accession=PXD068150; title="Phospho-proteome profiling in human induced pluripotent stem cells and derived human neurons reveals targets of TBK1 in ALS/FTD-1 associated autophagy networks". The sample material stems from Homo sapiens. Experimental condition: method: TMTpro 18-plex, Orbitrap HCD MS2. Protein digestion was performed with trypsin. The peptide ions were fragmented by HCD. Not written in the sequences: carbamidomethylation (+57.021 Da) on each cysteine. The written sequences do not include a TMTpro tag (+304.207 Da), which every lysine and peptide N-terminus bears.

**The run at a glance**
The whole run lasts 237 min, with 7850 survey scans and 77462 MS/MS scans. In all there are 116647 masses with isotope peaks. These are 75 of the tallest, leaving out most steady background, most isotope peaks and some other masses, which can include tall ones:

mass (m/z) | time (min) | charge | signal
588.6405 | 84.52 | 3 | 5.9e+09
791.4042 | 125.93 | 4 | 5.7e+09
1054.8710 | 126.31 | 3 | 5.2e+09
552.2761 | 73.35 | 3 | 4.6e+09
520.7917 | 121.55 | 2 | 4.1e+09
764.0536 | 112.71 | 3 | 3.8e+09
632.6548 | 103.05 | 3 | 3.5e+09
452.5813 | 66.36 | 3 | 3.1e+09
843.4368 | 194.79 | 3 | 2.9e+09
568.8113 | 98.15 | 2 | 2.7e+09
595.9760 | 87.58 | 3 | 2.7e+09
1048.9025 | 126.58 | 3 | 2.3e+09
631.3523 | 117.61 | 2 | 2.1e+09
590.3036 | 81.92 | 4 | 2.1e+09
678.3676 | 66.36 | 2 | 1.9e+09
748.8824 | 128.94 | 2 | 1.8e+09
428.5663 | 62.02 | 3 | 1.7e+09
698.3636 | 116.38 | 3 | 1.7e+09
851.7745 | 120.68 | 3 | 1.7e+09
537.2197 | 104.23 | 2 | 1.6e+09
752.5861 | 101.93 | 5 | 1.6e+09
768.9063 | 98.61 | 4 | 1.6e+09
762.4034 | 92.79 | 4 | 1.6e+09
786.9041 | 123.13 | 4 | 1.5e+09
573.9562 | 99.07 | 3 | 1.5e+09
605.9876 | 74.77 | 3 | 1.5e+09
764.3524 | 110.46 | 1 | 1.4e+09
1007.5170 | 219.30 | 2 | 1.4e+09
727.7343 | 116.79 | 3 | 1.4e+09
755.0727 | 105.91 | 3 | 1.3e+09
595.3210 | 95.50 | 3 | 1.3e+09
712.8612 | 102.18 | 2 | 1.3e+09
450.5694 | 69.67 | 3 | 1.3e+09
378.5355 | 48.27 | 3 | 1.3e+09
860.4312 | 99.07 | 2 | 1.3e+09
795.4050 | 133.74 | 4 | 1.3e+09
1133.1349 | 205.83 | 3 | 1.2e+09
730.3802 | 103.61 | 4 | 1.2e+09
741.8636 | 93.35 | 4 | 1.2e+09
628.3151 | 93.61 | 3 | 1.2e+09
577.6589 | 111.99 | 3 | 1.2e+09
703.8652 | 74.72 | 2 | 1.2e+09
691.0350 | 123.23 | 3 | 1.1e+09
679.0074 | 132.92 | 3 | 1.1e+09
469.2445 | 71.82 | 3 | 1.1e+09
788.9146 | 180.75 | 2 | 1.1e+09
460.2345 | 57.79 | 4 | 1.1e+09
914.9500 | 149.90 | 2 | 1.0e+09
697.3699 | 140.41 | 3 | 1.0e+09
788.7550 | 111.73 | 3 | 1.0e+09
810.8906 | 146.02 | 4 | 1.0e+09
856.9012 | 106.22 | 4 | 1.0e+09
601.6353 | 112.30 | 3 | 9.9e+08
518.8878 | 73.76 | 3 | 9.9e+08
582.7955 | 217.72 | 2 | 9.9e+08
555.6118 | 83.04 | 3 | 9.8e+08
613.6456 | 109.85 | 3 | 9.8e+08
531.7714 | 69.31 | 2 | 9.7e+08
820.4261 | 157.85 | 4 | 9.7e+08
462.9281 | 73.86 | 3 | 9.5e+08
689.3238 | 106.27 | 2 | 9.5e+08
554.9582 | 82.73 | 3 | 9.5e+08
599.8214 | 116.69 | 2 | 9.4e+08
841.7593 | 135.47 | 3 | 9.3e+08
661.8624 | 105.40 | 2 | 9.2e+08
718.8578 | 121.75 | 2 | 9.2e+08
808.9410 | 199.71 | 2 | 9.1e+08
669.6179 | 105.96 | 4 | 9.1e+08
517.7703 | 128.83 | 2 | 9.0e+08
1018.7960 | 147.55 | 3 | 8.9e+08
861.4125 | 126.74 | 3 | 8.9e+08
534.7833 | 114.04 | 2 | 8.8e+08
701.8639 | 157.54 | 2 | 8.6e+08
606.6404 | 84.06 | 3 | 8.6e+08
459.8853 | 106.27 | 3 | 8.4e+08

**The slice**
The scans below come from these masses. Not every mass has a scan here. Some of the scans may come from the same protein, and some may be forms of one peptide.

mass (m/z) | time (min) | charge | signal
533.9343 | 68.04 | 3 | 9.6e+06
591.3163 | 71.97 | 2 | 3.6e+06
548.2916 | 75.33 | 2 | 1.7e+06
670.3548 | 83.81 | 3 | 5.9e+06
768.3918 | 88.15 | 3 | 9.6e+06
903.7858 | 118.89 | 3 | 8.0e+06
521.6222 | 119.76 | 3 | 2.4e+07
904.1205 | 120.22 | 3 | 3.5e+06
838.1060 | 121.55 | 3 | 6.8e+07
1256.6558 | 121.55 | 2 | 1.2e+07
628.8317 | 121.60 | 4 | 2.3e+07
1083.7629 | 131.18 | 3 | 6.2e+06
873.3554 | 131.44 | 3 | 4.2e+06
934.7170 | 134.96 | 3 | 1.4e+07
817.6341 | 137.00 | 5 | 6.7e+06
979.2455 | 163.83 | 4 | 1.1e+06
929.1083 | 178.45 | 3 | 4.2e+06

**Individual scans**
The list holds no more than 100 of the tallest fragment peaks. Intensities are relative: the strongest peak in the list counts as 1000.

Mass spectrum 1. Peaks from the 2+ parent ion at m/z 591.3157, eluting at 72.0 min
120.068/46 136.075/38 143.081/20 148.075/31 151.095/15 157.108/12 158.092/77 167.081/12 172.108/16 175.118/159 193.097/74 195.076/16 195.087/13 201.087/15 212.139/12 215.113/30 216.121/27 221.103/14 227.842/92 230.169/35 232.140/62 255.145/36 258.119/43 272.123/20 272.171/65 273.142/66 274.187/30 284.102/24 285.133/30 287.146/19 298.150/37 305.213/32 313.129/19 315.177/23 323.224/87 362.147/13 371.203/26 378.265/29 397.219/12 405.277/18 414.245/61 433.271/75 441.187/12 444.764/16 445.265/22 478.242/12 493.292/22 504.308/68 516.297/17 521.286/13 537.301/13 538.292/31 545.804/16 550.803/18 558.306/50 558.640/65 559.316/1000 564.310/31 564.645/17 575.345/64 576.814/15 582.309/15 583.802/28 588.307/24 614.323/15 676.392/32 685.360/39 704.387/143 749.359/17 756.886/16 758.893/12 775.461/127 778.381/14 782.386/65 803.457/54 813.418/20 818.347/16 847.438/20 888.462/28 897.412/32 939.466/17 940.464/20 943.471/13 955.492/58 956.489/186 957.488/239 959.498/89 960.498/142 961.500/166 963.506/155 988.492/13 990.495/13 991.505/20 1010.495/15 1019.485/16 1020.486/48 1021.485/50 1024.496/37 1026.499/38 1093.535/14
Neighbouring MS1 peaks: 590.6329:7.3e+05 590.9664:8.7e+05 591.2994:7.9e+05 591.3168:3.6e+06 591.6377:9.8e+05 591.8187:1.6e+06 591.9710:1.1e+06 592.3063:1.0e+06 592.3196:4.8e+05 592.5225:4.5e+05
Peaks accounted for:
y1	175.118
y2	232.140
y4	478.242
y7	749.359
b1	433.271
b2	504.308
b3	575.345
b4	704.387
b5	803.457
y1-H2O	157.108
y1-NH3	158.092
y2-NH3	215.113
y3-CH4SO	315.177
y3-NH3	362.147
y4-CH4SO	414.245
y6-CH4SO	614.323
y7-CH4SO	685.360
a1	405.277
a4	676.392
a5	775.461
precursor-CH4SO²⁺	559.316
precursor-H2O²⁺	582.309
whole tag	305.213
Putative IDs:
1. QAAEVM[Oxidation]GR | 99%

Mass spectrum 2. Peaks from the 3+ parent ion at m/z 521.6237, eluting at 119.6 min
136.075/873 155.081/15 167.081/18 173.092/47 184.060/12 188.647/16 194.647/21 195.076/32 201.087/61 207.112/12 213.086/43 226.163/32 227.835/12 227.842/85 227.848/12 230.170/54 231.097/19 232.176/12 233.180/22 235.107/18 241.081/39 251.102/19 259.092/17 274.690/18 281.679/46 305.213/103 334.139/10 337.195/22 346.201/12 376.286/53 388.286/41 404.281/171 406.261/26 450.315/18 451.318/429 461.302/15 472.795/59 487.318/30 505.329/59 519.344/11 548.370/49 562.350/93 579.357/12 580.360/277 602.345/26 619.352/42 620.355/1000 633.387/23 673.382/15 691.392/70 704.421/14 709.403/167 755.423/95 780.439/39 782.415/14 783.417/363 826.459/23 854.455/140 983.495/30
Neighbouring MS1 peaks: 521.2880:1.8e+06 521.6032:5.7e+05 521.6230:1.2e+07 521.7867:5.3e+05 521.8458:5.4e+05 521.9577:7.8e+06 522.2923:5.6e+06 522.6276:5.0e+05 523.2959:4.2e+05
Peaks accounted for:
y1	451.318
y1²⁺	226.163
y2	580.360
y3	709.403
y4	780.439
b1	404.281
b2	505.329
b3	620.355
b4	783.417
b5	854.455
b6	983.495
y2-H2O	562.350
y2-H2O²⁺	281.679
y3-H2O	691.392
y3-H2O²⁺	346.201
b2-H2O	487.318
b3-H2O	602.345
a1	376.286
a4	755.423
a5	826.459
AE-CO internal	173.092
AE internal	201.087
YA-CO internal	207.112
EE-CO internal	231.097
YA internal	235.107
EE-H2O internal	241.081
EE internal	259.092
imm(Y)	136.075
whole tag	305.213
Putative IDs:
1. VTDYAEEK | 99%

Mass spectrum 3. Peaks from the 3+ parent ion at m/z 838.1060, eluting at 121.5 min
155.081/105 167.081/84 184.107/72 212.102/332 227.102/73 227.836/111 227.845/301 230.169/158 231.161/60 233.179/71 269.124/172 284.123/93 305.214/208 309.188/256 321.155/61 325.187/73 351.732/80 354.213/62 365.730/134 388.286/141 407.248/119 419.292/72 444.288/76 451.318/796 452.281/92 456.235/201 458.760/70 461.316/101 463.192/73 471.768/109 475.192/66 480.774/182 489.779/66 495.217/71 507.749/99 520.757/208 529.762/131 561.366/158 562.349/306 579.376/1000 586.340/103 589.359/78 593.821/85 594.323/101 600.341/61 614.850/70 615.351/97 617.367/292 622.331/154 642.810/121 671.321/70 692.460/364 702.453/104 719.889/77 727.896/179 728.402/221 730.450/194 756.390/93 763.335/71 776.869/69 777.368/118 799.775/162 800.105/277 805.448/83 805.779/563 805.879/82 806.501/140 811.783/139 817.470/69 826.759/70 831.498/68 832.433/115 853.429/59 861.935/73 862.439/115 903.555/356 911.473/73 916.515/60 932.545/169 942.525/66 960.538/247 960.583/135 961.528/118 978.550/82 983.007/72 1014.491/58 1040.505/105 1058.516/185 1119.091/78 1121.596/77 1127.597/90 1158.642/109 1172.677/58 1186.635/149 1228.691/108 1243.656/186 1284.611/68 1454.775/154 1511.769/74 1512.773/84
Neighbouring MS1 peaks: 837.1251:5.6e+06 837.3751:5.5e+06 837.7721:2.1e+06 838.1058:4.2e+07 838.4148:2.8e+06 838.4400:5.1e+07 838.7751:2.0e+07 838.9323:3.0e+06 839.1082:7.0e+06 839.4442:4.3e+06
Peaks accounted for:
y1	451.318
y2	579.376
y3	692.460
y4	806.501
y5	903.555
y5²⁺	452.281
y6	960.583
y8²⁺	586.340
y9	1228.691
y9²⁺	614.850
y11	1454.775
y11²⁺	727.896
b1	461.316
b1²⁺	231.161
b6	1058.516
b6²⁺	529.762
b8	1284.611
b8²⁺	642.810
b9²⁺	671.321
b11²⁺	776.869
y2-H2O	561.366
y2-NH3	562.349
b3-H3PO4	617.367
b3-H3PO4²⁺	309.188
b4-H3PO4	730.450
b4-H3PO4²⁺	365.730
b5-H3PO4	831.498
b5-H2O²⁺	456.235
b6-H3PO4	960.538
b6-H2O	1040.505
b6-H3PO4²⁺	480.774
b6-H2O²⁺	520.757
b8-H3PO4	1186.635
b8-H3PO4²⁺	593.821
b9-H3PO4	1243.656
b9-H3PO4²⁺	622.331
b12-H3PO4	1511.769
b12-H3PO4²⁺	756.390
b14-H3PO4²⁺	861.935
precursor-H3PO4³⁺	805.448
precursor-NH3³⁺	832.433
GP internal	155.081
PN-CO internal	184.107
PN internal	212.102
EP internal	227.102
GPN internal	269.124
PEG internal	284.123
PNI internal	325.187
PEGPN internal	495.217
whole tag	305.214
b8-H3PO4²⁺+i	594.323
y9²⁺+i	615.351
y11²⁺+i	728.402
b11²⁺+i	777.368
b14-H3PO4²⁺+i	862.439
b12-H3PO4+i	1512.773
Putative IDs:
1. RSS[Phospho]ITEPEGPNGPNIQK | 75%
2. RS[Phospho]SITEPEGPNGPNIQK | 25%
The doubt is over which residue is modified.

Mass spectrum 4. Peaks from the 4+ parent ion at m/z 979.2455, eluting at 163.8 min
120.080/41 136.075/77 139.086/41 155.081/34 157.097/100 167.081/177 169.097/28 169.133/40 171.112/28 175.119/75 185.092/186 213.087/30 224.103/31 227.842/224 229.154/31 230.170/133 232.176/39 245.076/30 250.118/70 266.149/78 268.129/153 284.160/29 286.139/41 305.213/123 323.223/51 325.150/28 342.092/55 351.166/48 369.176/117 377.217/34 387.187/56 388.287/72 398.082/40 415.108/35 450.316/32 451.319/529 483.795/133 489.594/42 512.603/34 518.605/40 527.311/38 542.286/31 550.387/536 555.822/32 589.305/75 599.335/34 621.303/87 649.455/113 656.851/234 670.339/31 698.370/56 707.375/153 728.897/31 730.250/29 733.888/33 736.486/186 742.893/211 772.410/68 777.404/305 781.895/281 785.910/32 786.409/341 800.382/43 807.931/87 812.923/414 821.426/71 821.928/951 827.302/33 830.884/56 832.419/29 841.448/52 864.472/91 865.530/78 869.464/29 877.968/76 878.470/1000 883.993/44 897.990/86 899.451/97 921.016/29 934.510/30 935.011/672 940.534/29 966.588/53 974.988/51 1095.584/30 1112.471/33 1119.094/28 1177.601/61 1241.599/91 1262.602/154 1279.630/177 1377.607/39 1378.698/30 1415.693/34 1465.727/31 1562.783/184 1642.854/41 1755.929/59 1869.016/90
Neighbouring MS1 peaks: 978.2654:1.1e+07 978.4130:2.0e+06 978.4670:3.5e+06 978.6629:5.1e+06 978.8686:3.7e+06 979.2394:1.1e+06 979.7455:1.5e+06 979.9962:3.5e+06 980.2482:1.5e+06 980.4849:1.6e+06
Peaks accounted for: -
Putative IDs: no peptide assigned

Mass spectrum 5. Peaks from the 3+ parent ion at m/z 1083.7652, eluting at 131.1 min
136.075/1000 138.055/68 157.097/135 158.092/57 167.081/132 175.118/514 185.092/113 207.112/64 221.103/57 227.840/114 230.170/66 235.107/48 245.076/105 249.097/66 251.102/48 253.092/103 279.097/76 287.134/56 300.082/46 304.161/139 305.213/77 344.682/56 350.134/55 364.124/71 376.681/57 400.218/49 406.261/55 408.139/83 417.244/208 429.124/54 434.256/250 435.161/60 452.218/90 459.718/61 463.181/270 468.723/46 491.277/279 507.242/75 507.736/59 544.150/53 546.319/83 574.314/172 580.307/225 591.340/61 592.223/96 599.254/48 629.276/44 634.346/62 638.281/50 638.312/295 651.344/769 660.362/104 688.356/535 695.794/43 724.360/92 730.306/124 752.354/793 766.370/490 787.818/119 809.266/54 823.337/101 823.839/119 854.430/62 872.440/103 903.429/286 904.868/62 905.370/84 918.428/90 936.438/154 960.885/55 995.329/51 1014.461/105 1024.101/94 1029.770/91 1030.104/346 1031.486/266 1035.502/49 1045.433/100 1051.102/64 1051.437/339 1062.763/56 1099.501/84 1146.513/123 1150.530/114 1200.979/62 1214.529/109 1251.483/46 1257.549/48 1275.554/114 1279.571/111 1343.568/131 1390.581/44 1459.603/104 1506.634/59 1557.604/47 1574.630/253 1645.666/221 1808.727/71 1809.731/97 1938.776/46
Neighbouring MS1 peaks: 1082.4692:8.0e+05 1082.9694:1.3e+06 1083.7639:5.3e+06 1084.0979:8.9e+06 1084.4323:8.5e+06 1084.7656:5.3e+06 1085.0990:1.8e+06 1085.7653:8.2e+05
Peaks accounted for:
y1	175.118
y2	304.161
y3	417.244
y4	580.307
y5	651.344
y6	766.370
y7	903.429
y7²⁺	452.218
y8	1031.486
y9	1146.513
y10	1275.554
y10²⁺	638.281
y11	1390.581
y11²⁺	695.794
b1	434.256
b2	491.277
b3	638.312
b4	752.354
b6	936.438
b7	1099.501
b8	1214.529
b9	1343.568
b10	1506.634
y1-NH3	158.092
y2-NH3	287.134
y3-NH3	400.218
y8-NH3	1014.461
y8-H2O²⁺	507.242
y8-NH3²⁺	507.736
y10-H2O	1257.549
y10-H2O²⁺	629.276
y12-H3PO4	1459.603
y12-H3PO4²⁺	730.306
y13-H3PO4	1574.630
y13-H3PO4²⁺	787.818
y14-H3PO4	1645.666
y14-H3PO4²⁺	823.337
y15-H3PO4	1808.727
y15-H3PO4²⁺	904.868
b3-CH4SO	574.314
b4-CH4SO	688.356
b6-CH4SO	872.440
b6-H2O	918.428
b7-CH4SO	1035.502
b8-CH4SO	1150.530
b9-CH4SO	1279.571
a1	406.261
a4	724.360
precursor-H3PO4³⁺	1051.102
PS-CO internal	157.097
PS-H2O internal	167.081
PS internal	185.092
YA-CO internal	207.112
YA internal	235.107
DE internal	245.076
SY internal	251.102
HD internal	253.092
YD internal	279.097
YAD internal	350.134
YDE internal	408.139
PSYD internal	463.181
PSYDE internal	592.223
imm(Y)	136.075
whole tag	305.213
y14-H3PO4²⁺+i	823.839
y15-H3PO4²⁺+i	905.370
y15-H3PO4+i	1809.731
Putative IDs:
1. EGM[Oxidation]NPSYDEYADS[Phospho]DEDQHDAYLER | 99%

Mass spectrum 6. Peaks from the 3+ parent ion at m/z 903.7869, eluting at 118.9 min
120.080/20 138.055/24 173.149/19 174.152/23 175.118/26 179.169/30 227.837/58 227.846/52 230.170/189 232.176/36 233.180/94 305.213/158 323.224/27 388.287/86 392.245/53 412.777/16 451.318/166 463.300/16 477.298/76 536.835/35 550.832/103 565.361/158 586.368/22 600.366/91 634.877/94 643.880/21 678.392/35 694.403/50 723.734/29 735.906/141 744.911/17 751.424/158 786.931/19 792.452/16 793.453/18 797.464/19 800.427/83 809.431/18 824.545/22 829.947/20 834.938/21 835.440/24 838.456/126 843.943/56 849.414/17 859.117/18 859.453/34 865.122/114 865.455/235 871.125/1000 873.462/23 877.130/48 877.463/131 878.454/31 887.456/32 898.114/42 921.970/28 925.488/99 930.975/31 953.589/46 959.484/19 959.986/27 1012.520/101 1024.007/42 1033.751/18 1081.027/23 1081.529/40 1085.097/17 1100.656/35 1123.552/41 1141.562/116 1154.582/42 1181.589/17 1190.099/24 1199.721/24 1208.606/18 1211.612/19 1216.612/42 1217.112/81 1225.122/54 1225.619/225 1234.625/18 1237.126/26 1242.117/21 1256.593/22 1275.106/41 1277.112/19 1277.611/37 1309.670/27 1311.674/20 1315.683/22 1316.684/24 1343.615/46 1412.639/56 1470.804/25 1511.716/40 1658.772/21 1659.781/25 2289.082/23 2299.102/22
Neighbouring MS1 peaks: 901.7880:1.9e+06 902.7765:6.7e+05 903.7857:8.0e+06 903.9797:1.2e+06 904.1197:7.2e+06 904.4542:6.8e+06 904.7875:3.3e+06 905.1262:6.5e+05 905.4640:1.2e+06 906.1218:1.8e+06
Peaks accounted for:
y1	451.318
y2	565.361
y3	694.403
y4	751.424
y5	838.456
y6	925.488
y7	1012.520
y8	1141.562
y9	1256.593
y10	1343.615
b1	392.245
b2	824.545
b2²⁺	412.777
b3	953.589
b3²⁺	477.298
b4	1100.656
b4²⁺	550.832
b5	1199.721
b5²⁺	600.366
b9²⁺	849.414
y8-H2O	1123.552
y11-H3PO4	1412.639
y12-H3PO4	1511.716
y13-H3PO4	1658.772
b6-H3PO4²⁺	634.877
b7-H3PO4²⁺	678.392
b8-H3PO4	1470.804
b8-H3PO4²⁺	735.906
b9-H3PO4²⁺	800.427
b10-H3PO4²⁺	843.943
b11-H3PO4²⁺	887.456
b12-H3PO4²⁺	930.975
b13-H3PO4²⁺	959.484
b14-H3PO4²⁺	1024.007
b15-H3PO4²⁺	1081.027
precursor-H3PO4³⁺	871.125
precursor-NH3³⁺	898.114
imm(F)	120.080
whole tag	305.213
b13-H3PO4²⁺+i	959.986
b15-H3PO4²⁺+i	1081.529
y13-H3PO4+i	1659.781
Putative IDs:
1. SKEFVS[Phospho]SDESSSGENK | 90%
2. SKEFVSS[Phospho]DESSSGENK | 10%
The doubt is over which residue is modified.

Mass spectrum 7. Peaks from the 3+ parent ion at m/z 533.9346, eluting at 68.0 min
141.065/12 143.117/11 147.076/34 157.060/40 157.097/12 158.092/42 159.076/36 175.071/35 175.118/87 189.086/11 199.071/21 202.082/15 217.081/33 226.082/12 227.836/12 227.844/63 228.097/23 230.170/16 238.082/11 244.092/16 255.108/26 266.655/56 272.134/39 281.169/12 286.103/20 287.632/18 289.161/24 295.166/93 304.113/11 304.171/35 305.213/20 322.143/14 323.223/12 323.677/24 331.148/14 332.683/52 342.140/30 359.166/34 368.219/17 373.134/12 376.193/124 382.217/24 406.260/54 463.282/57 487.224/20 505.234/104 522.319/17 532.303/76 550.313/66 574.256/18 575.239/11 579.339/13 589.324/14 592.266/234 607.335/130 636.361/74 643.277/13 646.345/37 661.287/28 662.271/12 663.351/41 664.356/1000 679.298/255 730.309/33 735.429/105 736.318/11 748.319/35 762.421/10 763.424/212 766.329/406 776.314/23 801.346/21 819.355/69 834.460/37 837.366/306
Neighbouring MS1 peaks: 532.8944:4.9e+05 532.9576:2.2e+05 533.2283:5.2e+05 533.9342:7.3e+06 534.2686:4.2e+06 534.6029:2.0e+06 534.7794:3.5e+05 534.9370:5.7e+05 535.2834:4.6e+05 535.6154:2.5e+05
Peaks accounted for:
y1	175.118
y2	289.161
y3	376.193
y4	505.234
y5	592.266
y6	679.298
y7	766.329
y8	837.366
b1	406.260
b2	463.282
b3	550.313
b4	607.335
b5	664.356
b6	763.424
b7	834.460
y1-NH3	158.092
y2-NH3	272.134
y3-NH3	359.166
y4-H2O	487.224
y5-H2O	574.256
y5-NH3	575.239
y5-H2O²⁺	287.632
y6-H2O	661.287
y6-NH3	662.271
y6-H2O²⁺	331.148
y7-H2O	748.319
y8-H2O	819.355
b3-H2O	532.303
b4-H2O	589.324
b5-H2O	646.345
a3	522.319
a4	579.339
a5	636.361
a6	735.429
AS-H2O internal	141.065
SS-CO internal	147.076
SS-H2O internal	157.060
GV internal	157.097
AS internal	159.076
SS internal	175.071
SE-CO internal	189.086
SE-H2O internal	199.071
SN internal	202.082
SE internal	217.081
SSE-H2O internal	286.103
SSE internal	304.113
whole tag	305.213
Putative IDs:
1. TGSGGVASSSESNR | 99%

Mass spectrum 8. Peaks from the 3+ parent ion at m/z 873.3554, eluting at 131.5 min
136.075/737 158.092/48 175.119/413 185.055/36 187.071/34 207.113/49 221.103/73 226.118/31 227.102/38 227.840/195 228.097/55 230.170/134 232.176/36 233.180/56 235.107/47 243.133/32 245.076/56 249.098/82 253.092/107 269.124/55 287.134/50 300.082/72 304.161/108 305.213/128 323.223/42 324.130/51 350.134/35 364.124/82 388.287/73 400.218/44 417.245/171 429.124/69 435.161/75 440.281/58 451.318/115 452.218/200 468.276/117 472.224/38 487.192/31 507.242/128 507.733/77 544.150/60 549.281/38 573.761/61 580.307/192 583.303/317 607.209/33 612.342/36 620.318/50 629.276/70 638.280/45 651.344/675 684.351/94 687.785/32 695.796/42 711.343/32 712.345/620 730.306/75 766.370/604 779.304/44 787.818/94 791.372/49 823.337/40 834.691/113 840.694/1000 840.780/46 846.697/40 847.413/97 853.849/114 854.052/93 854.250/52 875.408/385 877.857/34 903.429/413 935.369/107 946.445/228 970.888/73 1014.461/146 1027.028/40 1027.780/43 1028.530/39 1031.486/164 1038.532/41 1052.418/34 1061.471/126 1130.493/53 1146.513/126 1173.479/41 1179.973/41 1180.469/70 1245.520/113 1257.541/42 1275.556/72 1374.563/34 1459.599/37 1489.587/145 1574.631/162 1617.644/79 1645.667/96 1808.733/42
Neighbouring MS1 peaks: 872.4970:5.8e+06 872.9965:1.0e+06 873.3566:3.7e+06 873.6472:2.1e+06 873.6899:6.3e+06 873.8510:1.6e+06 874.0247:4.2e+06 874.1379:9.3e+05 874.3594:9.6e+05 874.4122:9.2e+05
Compared with scan 5, this peptide measures about 631.23 Da lighter. Recurring here: that scan's y6, y7, y7²⁺, y8, y9, y10, y10²⁺ and y11²⁺. Shifted by that mass: that scan's b7 to 468.276 (b1 here), b8 to 583.303 (b2 here), b9 to 712.345 (b3 here), b10 to 875.408 (b4 here).
Peaks accounted for:
y1	175.119
y2	304.161
y3	417.245
y4	580.307
y5	651.344
y6	766.370
y7	903.429
y7²⁺	452.218
y8	1031.486
y9	1146.513
y9²⁺	573.761
y10	1275.556
y10²⁺	638.280
y11²⁺	695.796
b1	468.276
b2	583.303
b3	712.345
b4	875.408
b5	946.445
b6	1061.471
y1-NH3	158.092
y2-NH3	287.134
y3-NH3	400.218
y8-NH3	1014.461
y8-H2O²⁺	507.242
y8-NH3²⁺	507.733
y10-H2O	1257.541
y10-H2O²⁺	629.276
y12-H3PO4	1459.599
y12-H3PO4²⁺	730.306
y13-H3PO4	1574.631
y13-H3PO4²⁺	787.818
y14-H3PO4	1645.667
y14-H3PO4²⁺	823.337
y15-H3PO4	1808.733
b7-H3PO4	1130.493
b8-H3PO4	1245.520
b9-H3PO4	1374.563
b10-H3PO4	1489.587
b11-H3PO4	1617.644
b12-H3PO4²⁺	877.857
b13-H3PO4²⁺	935.369
b14-H3PO4²⁺	970.888
b15-H3PO4²⁺	1052.418
b17-H3PO4²⁺	1173.479
a1	440.281
a3	684.351
a4	847.413
precursor-H3PO4³⁺	840.694
AD internal	187.071
YA-CO internal	207.113
YA internal	235.107
LE internal	243.133
DE internal	245.076
HD internal	253.092
HDA internal	324.130
YAD internal	350.134
HDAY internal	487.192
imm(Y)	136.075
whole tag	305.213
Putative IDs:
1. YDEYADS[Phospho]DEDQHDAYLER | 99%

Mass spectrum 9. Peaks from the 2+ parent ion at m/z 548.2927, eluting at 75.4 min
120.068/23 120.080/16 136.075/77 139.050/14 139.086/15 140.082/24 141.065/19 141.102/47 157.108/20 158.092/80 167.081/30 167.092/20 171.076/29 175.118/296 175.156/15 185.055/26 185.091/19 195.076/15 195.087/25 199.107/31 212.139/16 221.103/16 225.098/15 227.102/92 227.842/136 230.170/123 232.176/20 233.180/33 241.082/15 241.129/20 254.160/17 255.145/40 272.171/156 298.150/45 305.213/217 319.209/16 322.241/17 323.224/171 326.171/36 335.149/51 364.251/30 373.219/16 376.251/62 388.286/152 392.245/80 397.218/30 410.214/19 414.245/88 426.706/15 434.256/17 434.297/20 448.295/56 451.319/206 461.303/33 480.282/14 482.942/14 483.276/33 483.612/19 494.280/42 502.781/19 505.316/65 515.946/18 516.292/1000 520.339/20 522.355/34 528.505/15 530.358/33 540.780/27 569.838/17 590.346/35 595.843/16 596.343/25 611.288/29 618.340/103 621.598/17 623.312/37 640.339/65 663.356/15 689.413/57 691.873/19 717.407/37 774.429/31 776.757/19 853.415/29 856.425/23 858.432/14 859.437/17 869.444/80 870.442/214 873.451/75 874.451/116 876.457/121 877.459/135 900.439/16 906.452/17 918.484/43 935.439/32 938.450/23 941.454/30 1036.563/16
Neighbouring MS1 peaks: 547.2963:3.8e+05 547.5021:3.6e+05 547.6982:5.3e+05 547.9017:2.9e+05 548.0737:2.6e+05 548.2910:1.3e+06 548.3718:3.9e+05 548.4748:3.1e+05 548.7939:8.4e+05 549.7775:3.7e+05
Peaks accounted for:
y1	175.118
b1	392.245
b3	618.340
b4	717.407
b5	774.429
y1-H2O	157.108
y1-NH3	158.092
y4-CH4SO	414.245
y6-CH4SO	640.339
a1	364.251
a2	461.303
a3	590.346
a4	689.413
precursor-CH4SO²⁺	516.292
whole tag	305.213
Putative IDs:
1. SPEVGM[Oxidation]R | 90%

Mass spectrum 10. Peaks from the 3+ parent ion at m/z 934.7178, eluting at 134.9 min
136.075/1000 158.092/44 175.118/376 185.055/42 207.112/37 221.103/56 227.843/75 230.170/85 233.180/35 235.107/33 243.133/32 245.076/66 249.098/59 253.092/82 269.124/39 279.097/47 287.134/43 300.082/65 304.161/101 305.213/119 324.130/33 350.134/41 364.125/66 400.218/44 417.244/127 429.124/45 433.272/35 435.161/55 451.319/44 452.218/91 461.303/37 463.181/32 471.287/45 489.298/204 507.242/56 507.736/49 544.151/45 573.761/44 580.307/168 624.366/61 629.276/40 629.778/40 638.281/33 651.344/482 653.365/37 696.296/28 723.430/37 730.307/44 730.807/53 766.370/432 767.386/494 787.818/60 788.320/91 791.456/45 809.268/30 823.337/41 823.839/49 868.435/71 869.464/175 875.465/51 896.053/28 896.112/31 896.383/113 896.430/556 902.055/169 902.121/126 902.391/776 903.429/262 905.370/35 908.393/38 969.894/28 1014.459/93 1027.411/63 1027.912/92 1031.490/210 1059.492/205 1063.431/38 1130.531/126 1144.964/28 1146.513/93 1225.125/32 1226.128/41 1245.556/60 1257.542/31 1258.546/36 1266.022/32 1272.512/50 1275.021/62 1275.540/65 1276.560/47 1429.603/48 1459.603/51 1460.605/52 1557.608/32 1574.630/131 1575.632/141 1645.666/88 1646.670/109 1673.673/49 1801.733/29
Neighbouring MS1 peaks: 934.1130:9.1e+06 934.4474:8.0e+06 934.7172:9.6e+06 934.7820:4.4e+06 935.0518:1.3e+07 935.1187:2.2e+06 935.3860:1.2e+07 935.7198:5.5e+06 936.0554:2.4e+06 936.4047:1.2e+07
Relative to scan 8, the neutral mass is about 184.09 Da heavier. The peaks in common include scan 8's y5, y6, y7, y7²⁺, y8, y9, y9²⁺ and y10²⁺. Moved by the same mass: that scan's b2 to 767.386 (b4 here), b3 to 896.430 (b5 here), b4 to 1059.492 (b6 here), b5 to 1130.531 (b7 here), b6 to 1245.556 (b8 here).
Peaks accounted for:
y1	175.118
y2	304.161
y3	417.244
y4	580.307
y5	651.344
y6	766.370
y7	903.429
y7²⁺	452.218
y8	1031.490
y9	1146.513
y9²⁺	573.761
y10²⁺	638.281
b2	489.298
b4	767.386
b5	896.430
b6	1059.492
b7	1130.531
b8	1245.556
y1-NH3	158.092
y2-NH3	287.134
y3-NH3	400.218
y8-NH3	1014.459
y8-H2O²⁺	507.242
y8-NH3²⁺	507.736
y10-H2O	1257.542
y10-H2O²⁺	629.276
y12-H3PO4	1459.603
y12-H3PO4²⁺	730.307
y13-H3PO4	1574.630
y13-H3PO4²⁺	787.818
y14-H3PO4	1645.666
y14-H3PO4²⁺	823.337
b2-H2O	471.287
b10-H3PO4	1429.603
b12-H3PO4	1673.673
b13-H3PO4	1801.733
b14-H3PO4²⁺	969.894
b15-H3PO4²⁺	1027.411
a2	461.303
a3	624.366
a5	868.435
precursor-H3PO4³⁺	902.055
YA-CO internal	207.112
YA internal	235.107
LE internal	243.133
DE internal	245.076
HD internal	253.092
YD internal	279.097
HDA internal	324.130
YAD internal	350.134
imm(Y)	136.075
whole tag	305.213
y10-H2O²⁺+i	629.778
y12-H3PO4²⁺+i	730.807
y13-H3PO4²⁺+i	788.320
y14-H3PO4²⁺+i	823.839
b15-H3PO4²⁺+i	1027.912
y10-H2O+i	1258.546
y12-H3PO4+i	1460.605
y13-H3PO4+i	1575.632
y14-H3PO4+i	1646.670
Putative IDs:
1. PSYDEYADS[Phospho]DEDQHDAYLER | 99%

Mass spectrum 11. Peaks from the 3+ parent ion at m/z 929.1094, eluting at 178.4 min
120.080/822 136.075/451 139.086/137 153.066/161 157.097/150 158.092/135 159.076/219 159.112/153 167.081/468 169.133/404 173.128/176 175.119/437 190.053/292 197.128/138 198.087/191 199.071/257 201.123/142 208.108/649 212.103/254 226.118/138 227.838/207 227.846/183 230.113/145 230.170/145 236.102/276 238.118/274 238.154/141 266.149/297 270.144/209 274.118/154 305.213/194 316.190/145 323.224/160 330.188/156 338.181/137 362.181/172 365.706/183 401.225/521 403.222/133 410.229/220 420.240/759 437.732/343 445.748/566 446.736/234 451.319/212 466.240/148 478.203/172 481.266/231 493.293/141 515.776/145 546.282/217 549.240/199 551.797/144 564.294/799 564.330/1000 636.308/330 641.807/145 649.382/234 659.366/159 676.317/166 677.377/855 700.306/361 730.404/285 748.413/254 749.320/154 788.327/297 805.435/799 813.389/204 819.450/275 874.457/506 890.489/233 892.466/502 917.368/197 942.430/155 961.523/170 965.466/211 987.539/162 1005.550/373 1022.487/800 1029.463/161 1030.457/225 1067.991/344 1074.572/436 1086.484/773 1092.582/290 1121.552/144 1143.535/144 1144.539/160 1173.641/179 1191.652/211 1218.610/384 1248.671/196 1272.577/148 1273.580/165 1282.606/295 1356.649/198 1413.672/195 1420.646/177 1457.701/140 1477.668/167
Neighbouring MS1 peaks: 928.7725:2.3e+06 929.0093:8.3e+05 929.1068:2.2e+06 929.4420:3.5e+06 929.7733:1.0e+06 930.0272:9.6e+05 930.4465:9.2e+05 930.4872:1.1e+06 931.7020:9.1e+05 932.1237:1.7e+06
Peaks accounted for: -
Putative IDs: unknown

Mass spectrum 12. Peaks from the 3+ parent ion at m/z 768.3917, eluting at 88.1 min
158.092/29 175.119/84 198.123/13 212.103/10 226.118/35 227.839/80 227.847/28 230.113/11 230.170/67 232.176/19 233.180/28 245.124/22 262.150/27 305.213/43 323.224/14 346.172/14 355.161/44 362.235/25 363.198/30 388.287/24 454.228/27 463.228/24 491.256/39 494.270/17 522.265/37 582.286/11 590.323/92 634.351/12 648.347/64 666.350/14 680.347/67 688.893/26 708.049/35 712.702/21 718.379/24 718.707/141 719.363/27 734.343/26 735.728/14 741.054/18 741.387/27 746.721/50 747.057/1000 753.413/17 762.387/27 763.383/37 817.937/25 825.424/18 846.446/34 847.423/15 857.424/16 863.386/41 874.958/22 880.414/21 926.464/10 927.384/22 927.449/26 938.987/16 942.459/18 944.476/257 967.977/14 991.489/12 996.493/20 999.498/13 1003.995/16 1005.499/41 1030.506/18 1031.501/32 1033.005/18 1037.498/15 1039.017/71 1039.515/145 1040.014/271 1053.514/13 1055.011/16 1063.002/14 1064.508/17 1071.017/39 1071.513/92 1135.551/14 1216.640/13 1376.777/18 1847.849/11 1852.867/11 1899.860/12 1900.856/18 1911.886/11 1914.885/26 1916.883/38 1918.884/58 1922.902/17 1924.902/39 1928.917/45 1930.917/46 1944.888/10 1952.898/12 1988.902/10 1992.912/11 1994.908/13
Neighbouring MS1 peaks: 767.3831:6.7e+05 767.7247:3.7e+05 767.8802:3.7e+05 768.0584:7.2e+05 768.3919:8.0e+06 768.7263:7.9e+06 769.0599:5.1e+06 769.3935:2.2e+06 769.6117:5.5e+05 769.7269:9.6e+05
Peaks accounted for:
y1	175.119
y2	262.150
y3	363.198
y4	491.256
y5	590.323
y6	719.363
y7	847.423
y8	944.476
y9	1376.777
y9²⁺	688.893
y10²⁺	753.413
y11²⁺	817.937
b1	362.235
b2	522.265
b5	927.384
b6²⁺	680.347
b9²⁺	857.424
y1-NH3	158.092
y2-NH3	245.124
y3-NH3	346.172
y8-H2O	926.464
y8-NH3	927.449
y13-NH3	1924.902
b4-CH4SO	734.343
b5-CH4SO	863.386
a2	494.270
precursor-CH4SO³⁺	747.057
precursor-H2O³⁺	762.387
PQE internal	355.161
PQEV internal	454.228
PQEVQ internal	582.286
whole tag	305.213
Putative IDs:
1. GCM[Oxidation]EEKPQEVQTSR | 99%

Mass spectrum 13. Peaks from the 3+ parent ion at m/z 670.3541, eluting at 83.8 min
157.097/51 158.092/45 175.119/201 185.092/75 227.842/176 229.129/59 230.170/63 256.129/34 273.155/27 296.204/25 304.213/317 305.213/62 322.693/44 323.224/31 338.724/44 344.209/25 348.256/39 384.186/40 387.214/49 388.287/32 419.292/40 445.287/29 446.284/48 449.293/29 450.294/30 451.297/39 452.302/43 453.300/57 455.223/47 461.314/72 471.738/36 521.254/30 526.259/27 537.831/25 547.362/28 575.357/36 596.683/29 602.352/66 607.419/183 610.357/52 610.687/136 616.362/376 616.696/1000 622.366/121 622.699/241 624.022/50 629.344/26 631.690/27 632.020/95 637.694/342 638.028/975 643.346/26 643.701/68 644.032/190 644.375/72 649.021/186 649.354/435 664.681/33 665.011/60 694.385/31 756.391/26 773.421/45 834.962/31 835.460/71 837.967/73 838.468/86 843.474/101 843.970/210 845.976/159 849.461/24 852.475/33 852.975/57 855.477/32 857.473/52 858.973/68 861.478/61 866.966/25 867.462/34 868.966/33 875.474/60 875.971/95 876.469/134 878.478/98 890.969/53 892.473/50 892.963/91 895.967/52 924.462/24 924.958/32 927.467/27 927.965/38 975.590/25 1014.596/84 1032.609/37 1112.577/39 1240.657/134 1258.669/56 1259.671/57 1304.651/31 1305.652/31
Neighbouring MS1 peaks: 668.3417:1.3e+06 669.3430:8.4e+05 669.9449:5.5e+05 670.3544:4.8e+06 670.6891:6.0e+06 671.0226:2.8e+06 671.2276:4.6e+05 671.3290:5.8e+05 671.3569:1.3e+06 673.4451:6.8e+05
Peaks accounted for:
y1	175.119
y2	607.419
y2²⁺	304.213
b1	461.314
b2	575.357
b6²⁺	521.254
y1-NH3	158.092
y6-CH4SO	975.590
b3-H3PO4	644.375
b3-H3PO4²⁺	322.693
b4-H3PO4	773.421
b4-H3PO4²⁺	387.214
b9-H3PO4	1304.651
a2	547.362
precursor-H3PO4³⁺	637.694
precursor-CH4SO³⁺	649.021
precursor-NH3³⁺	664.681
whole tag	305.213
precursor-NH3³⁺+i	665.011
b9-H3PO4+i	1305.652
Putative IDs:
1. RNS[Phospho]EVAVM[Oxidation]DKR | 99%

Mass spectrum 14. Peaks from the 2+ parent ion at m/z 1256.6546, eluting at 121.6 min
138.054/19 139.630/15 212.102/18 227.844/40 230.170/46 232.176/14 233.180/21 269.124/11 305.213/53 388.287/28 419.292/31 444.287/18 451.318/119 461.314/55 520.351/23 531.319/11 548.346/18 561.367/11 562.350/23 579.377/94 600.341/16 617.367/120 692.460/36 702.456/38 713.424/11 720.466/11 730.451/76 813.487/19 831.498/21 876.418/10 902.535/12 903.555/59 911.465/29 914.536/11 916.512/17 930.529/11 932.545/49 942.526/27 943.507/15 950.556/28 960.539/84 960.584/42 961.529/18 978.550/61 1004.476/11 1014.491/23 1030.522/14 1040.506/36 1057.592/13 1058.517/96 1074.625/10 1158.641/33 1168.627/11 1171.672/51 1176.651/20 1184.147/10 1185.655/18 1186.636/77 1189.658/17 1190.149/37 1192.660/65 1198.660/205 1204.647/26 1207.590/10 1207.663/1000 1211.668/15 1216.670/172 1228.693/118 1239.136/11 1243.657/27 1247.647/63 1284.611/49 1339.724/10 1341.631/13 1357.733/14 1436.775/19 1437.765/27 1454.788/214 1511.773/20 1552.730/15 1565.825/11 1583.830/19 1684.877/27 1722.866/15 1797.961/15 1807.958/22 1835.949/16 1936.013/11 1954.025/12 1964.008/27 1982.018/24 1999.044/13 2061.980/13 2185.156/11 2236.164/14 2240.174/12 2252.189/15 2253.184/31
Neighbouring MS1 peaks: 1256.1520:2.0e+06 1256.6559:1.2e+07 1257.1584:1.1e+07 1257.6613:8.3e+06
Peaks accounted for:
y1	451.318
y2	579.377
y3	692.460
y5	903.555
y6	960.584
y7	1074.625
y8	1171.672
y9	1228.693
y10	1357.733
y11	1454.788
y12	1583.830
y13	1684.877
y14	1797.961
b1	461.314
b2	548.346
b6	1058.517
b8	1284.611
b9	1341.631
b11	1552.730
b16	2061.980
y2-H2O	561.367
y2-NH3	562.350
y9-NH3	1211.668
y10-H2O	1339.724
y11-H2O	1436.775
y11-NH3	1437.765
y12-H2O	1565.825
y16-H3PO4	1954.025
b2-NH3	531.319
b3-H3PO4	617.367
b4-H3PO4	730.451
b5-H3PO4	831.498
b5-H2O	911.465
b6-H3PO4	960.539
b6-H2O	1040.506
b7-H3PO4	1057.592
b8-H3PO4	1186.636
b9-H3PO4	1243.657
b12-H3PO4	1511.773
b14-H3PO4	1722.866
b15-H3PO4	1835.949
b16-H3PO4	1964.008
a2	520.351
a6	1030.522
precursor-H3PO4²⁺	1207.663
precursor-H2O²⁺	1247.647
PN internal	212.102
GPN internal	269.124
whole tag	305.213
Putative IDs:
1. RSS[Phospho]ITEPEGPNGPNIQK | 98%

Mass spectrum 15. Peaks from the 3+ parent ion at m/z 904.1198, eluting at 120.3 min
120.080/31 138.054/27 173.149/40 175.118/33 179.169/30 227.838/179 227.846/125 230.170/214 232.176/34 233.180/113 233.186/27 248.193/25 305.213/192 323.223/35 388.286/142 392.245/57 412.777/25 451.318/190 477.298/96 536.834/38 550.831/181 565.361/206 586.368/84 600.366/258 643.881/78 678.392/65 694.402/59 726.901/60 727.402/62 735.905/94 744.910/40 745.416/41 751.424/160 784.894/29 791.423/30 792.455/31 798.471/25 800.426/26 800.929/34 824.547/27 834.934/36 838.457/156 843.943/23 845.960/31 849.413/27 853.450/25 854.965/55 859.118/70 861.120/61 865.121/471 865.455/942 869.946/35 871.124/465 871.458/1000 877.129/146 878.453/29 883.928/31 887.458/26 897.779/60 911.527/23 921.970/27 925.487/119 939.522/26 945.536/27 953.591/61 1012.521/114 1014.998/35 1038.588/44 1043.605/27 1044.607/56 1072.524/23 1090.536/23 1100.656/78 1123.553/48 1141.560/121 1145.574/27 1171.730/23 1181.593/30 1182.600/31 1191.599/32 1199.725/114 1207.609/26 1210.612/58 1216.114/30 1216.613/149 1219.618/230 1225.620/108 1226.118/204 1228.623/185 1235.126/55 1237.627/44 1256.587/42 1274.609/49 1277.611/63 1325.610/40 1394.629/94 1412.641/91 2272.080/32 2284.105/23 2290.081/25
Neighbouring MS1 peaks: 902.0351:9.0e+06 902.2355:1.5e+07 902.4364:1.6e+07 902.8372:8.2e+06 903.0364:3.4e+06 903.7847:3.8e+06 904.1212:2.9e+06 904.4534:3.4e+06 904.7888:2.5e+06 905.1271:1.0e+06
Peaks accounted for:
y1	451.318
y2	565.361
y3	694.402
y4	751.424
y5	838.457
y6	925.487
y7	1012.521
y8	1141.560
y9	1256.587
b1	392.245
b2	824.547
b2²⁺	412.777
b3	953.591
b3²⁺	477.298
b4	1100.656
b4²⁺	550.831
b5	1199.725
b5²⁺	600.366
b6²⁺	643.881
b8²⁺	784.894
b9²⁺	849.413
y8-H2O	1123.553
y10-H3PO4	1325.610
y11-H3PO4	1412.641
b7-H3PO4²⁺	678.392
b8-H3PO4²⁺	735.905
b9-H3PO4²⁺	800.426
b10-H3PO4²⁺	843.943
b10-H2O²⁺	883.928
b11-H3PO4²⁺	887.458
a5	1171.730
precursor-H3PO4³⁺	871.124
precursor-H2O³⁺	897.779
imm(F)	120.080
whole tag	305.213
b9-H3PO4²⁺+i	800.929
precursor-H3PO4³⁺+i	871.458
Putative IDs:
1. SKEFVSS[Phospho]DESSSGENK picked at isotope +1 | 95%
2. SKEFVS[Phospho]SDESSSGENK picked at isotope +1 | 5%
The doubt is over which residue is modified.

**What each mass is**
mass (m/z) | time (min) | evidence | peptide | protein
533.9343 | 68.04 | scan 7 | TGSGGVASSSESNR | SF3A2
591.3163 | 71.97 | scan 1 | QAAEVM[Oxidation]GR | GCN1
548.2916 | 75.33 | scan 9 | SPEVGM[Oxidation]R | GCN1
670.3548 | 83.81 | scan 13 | RNS[Phospho]EVAVM[Oxidation]DKR | TP53BP2
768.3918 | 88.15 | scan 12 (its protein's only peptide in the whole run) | GCM[Oxidation]EEKPQEVQTSR | SIRT1 (rests on one peptide)
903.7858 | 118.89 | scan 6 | SKEFVS[Phospho]SDESSSGENK (site uncertain) | SSRP1
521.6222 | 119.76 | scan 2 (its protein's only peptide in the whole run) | VTDYAEEK | HYPK (rests on one peptide)
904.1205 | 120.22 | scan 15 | SKEFVSS[Phospho]DESSSGENK picked at isotope +1 (site uncertain) | SSRP1
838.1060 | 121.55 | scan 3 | RSS[Phospho]ITEPEGPNGPNIQK (site uncertain) | TP53BP2
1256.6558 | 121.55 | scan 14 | RSS[Phospho]ITEPEGPNGPNIQK | TP53BP2
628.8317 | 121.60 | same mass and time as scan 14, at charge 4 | RSS[Phospho]ITEPEGPNGPNIQK | TP53BP2
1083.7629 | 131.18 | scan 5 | EGM[Oxidation]NPSYDEYADS[Phospho]DEDQHDAYLER | SSRP1
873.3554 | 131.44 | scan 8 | YDEYADS[Phospho]DEDQHDAYLER | SSRP1
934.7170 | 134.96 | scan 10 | PSYDEYADS[Phospho]DEDQHDAYLER | SSRP1
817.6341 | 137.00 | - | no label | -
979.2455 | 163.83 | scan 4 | no label | -
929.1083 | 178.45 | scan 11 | no label | -

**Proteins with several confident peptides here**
- Scans 1 and 9: 2 peptides of Stalled ribosome sensor GCN1 (GCN1, Q92616). These scans cover residues 1193-1200 and 2162-2168 of its 2671 residues.
- Scans 3, 13 and 14: 2 peptides of Apoptosis-stimulating of p53 protein 2 (TP53BP2, Q13625). These scans cover residues 294-304 and 735-751 of its 1128 residues.
- Scans 5, 6, 8, 10 and 15: 4 peptides of FACT complex subunit SSRP1 (SSRP1, Q08945). These scans cover residues 432-455 and 662-677 of its 709 residues.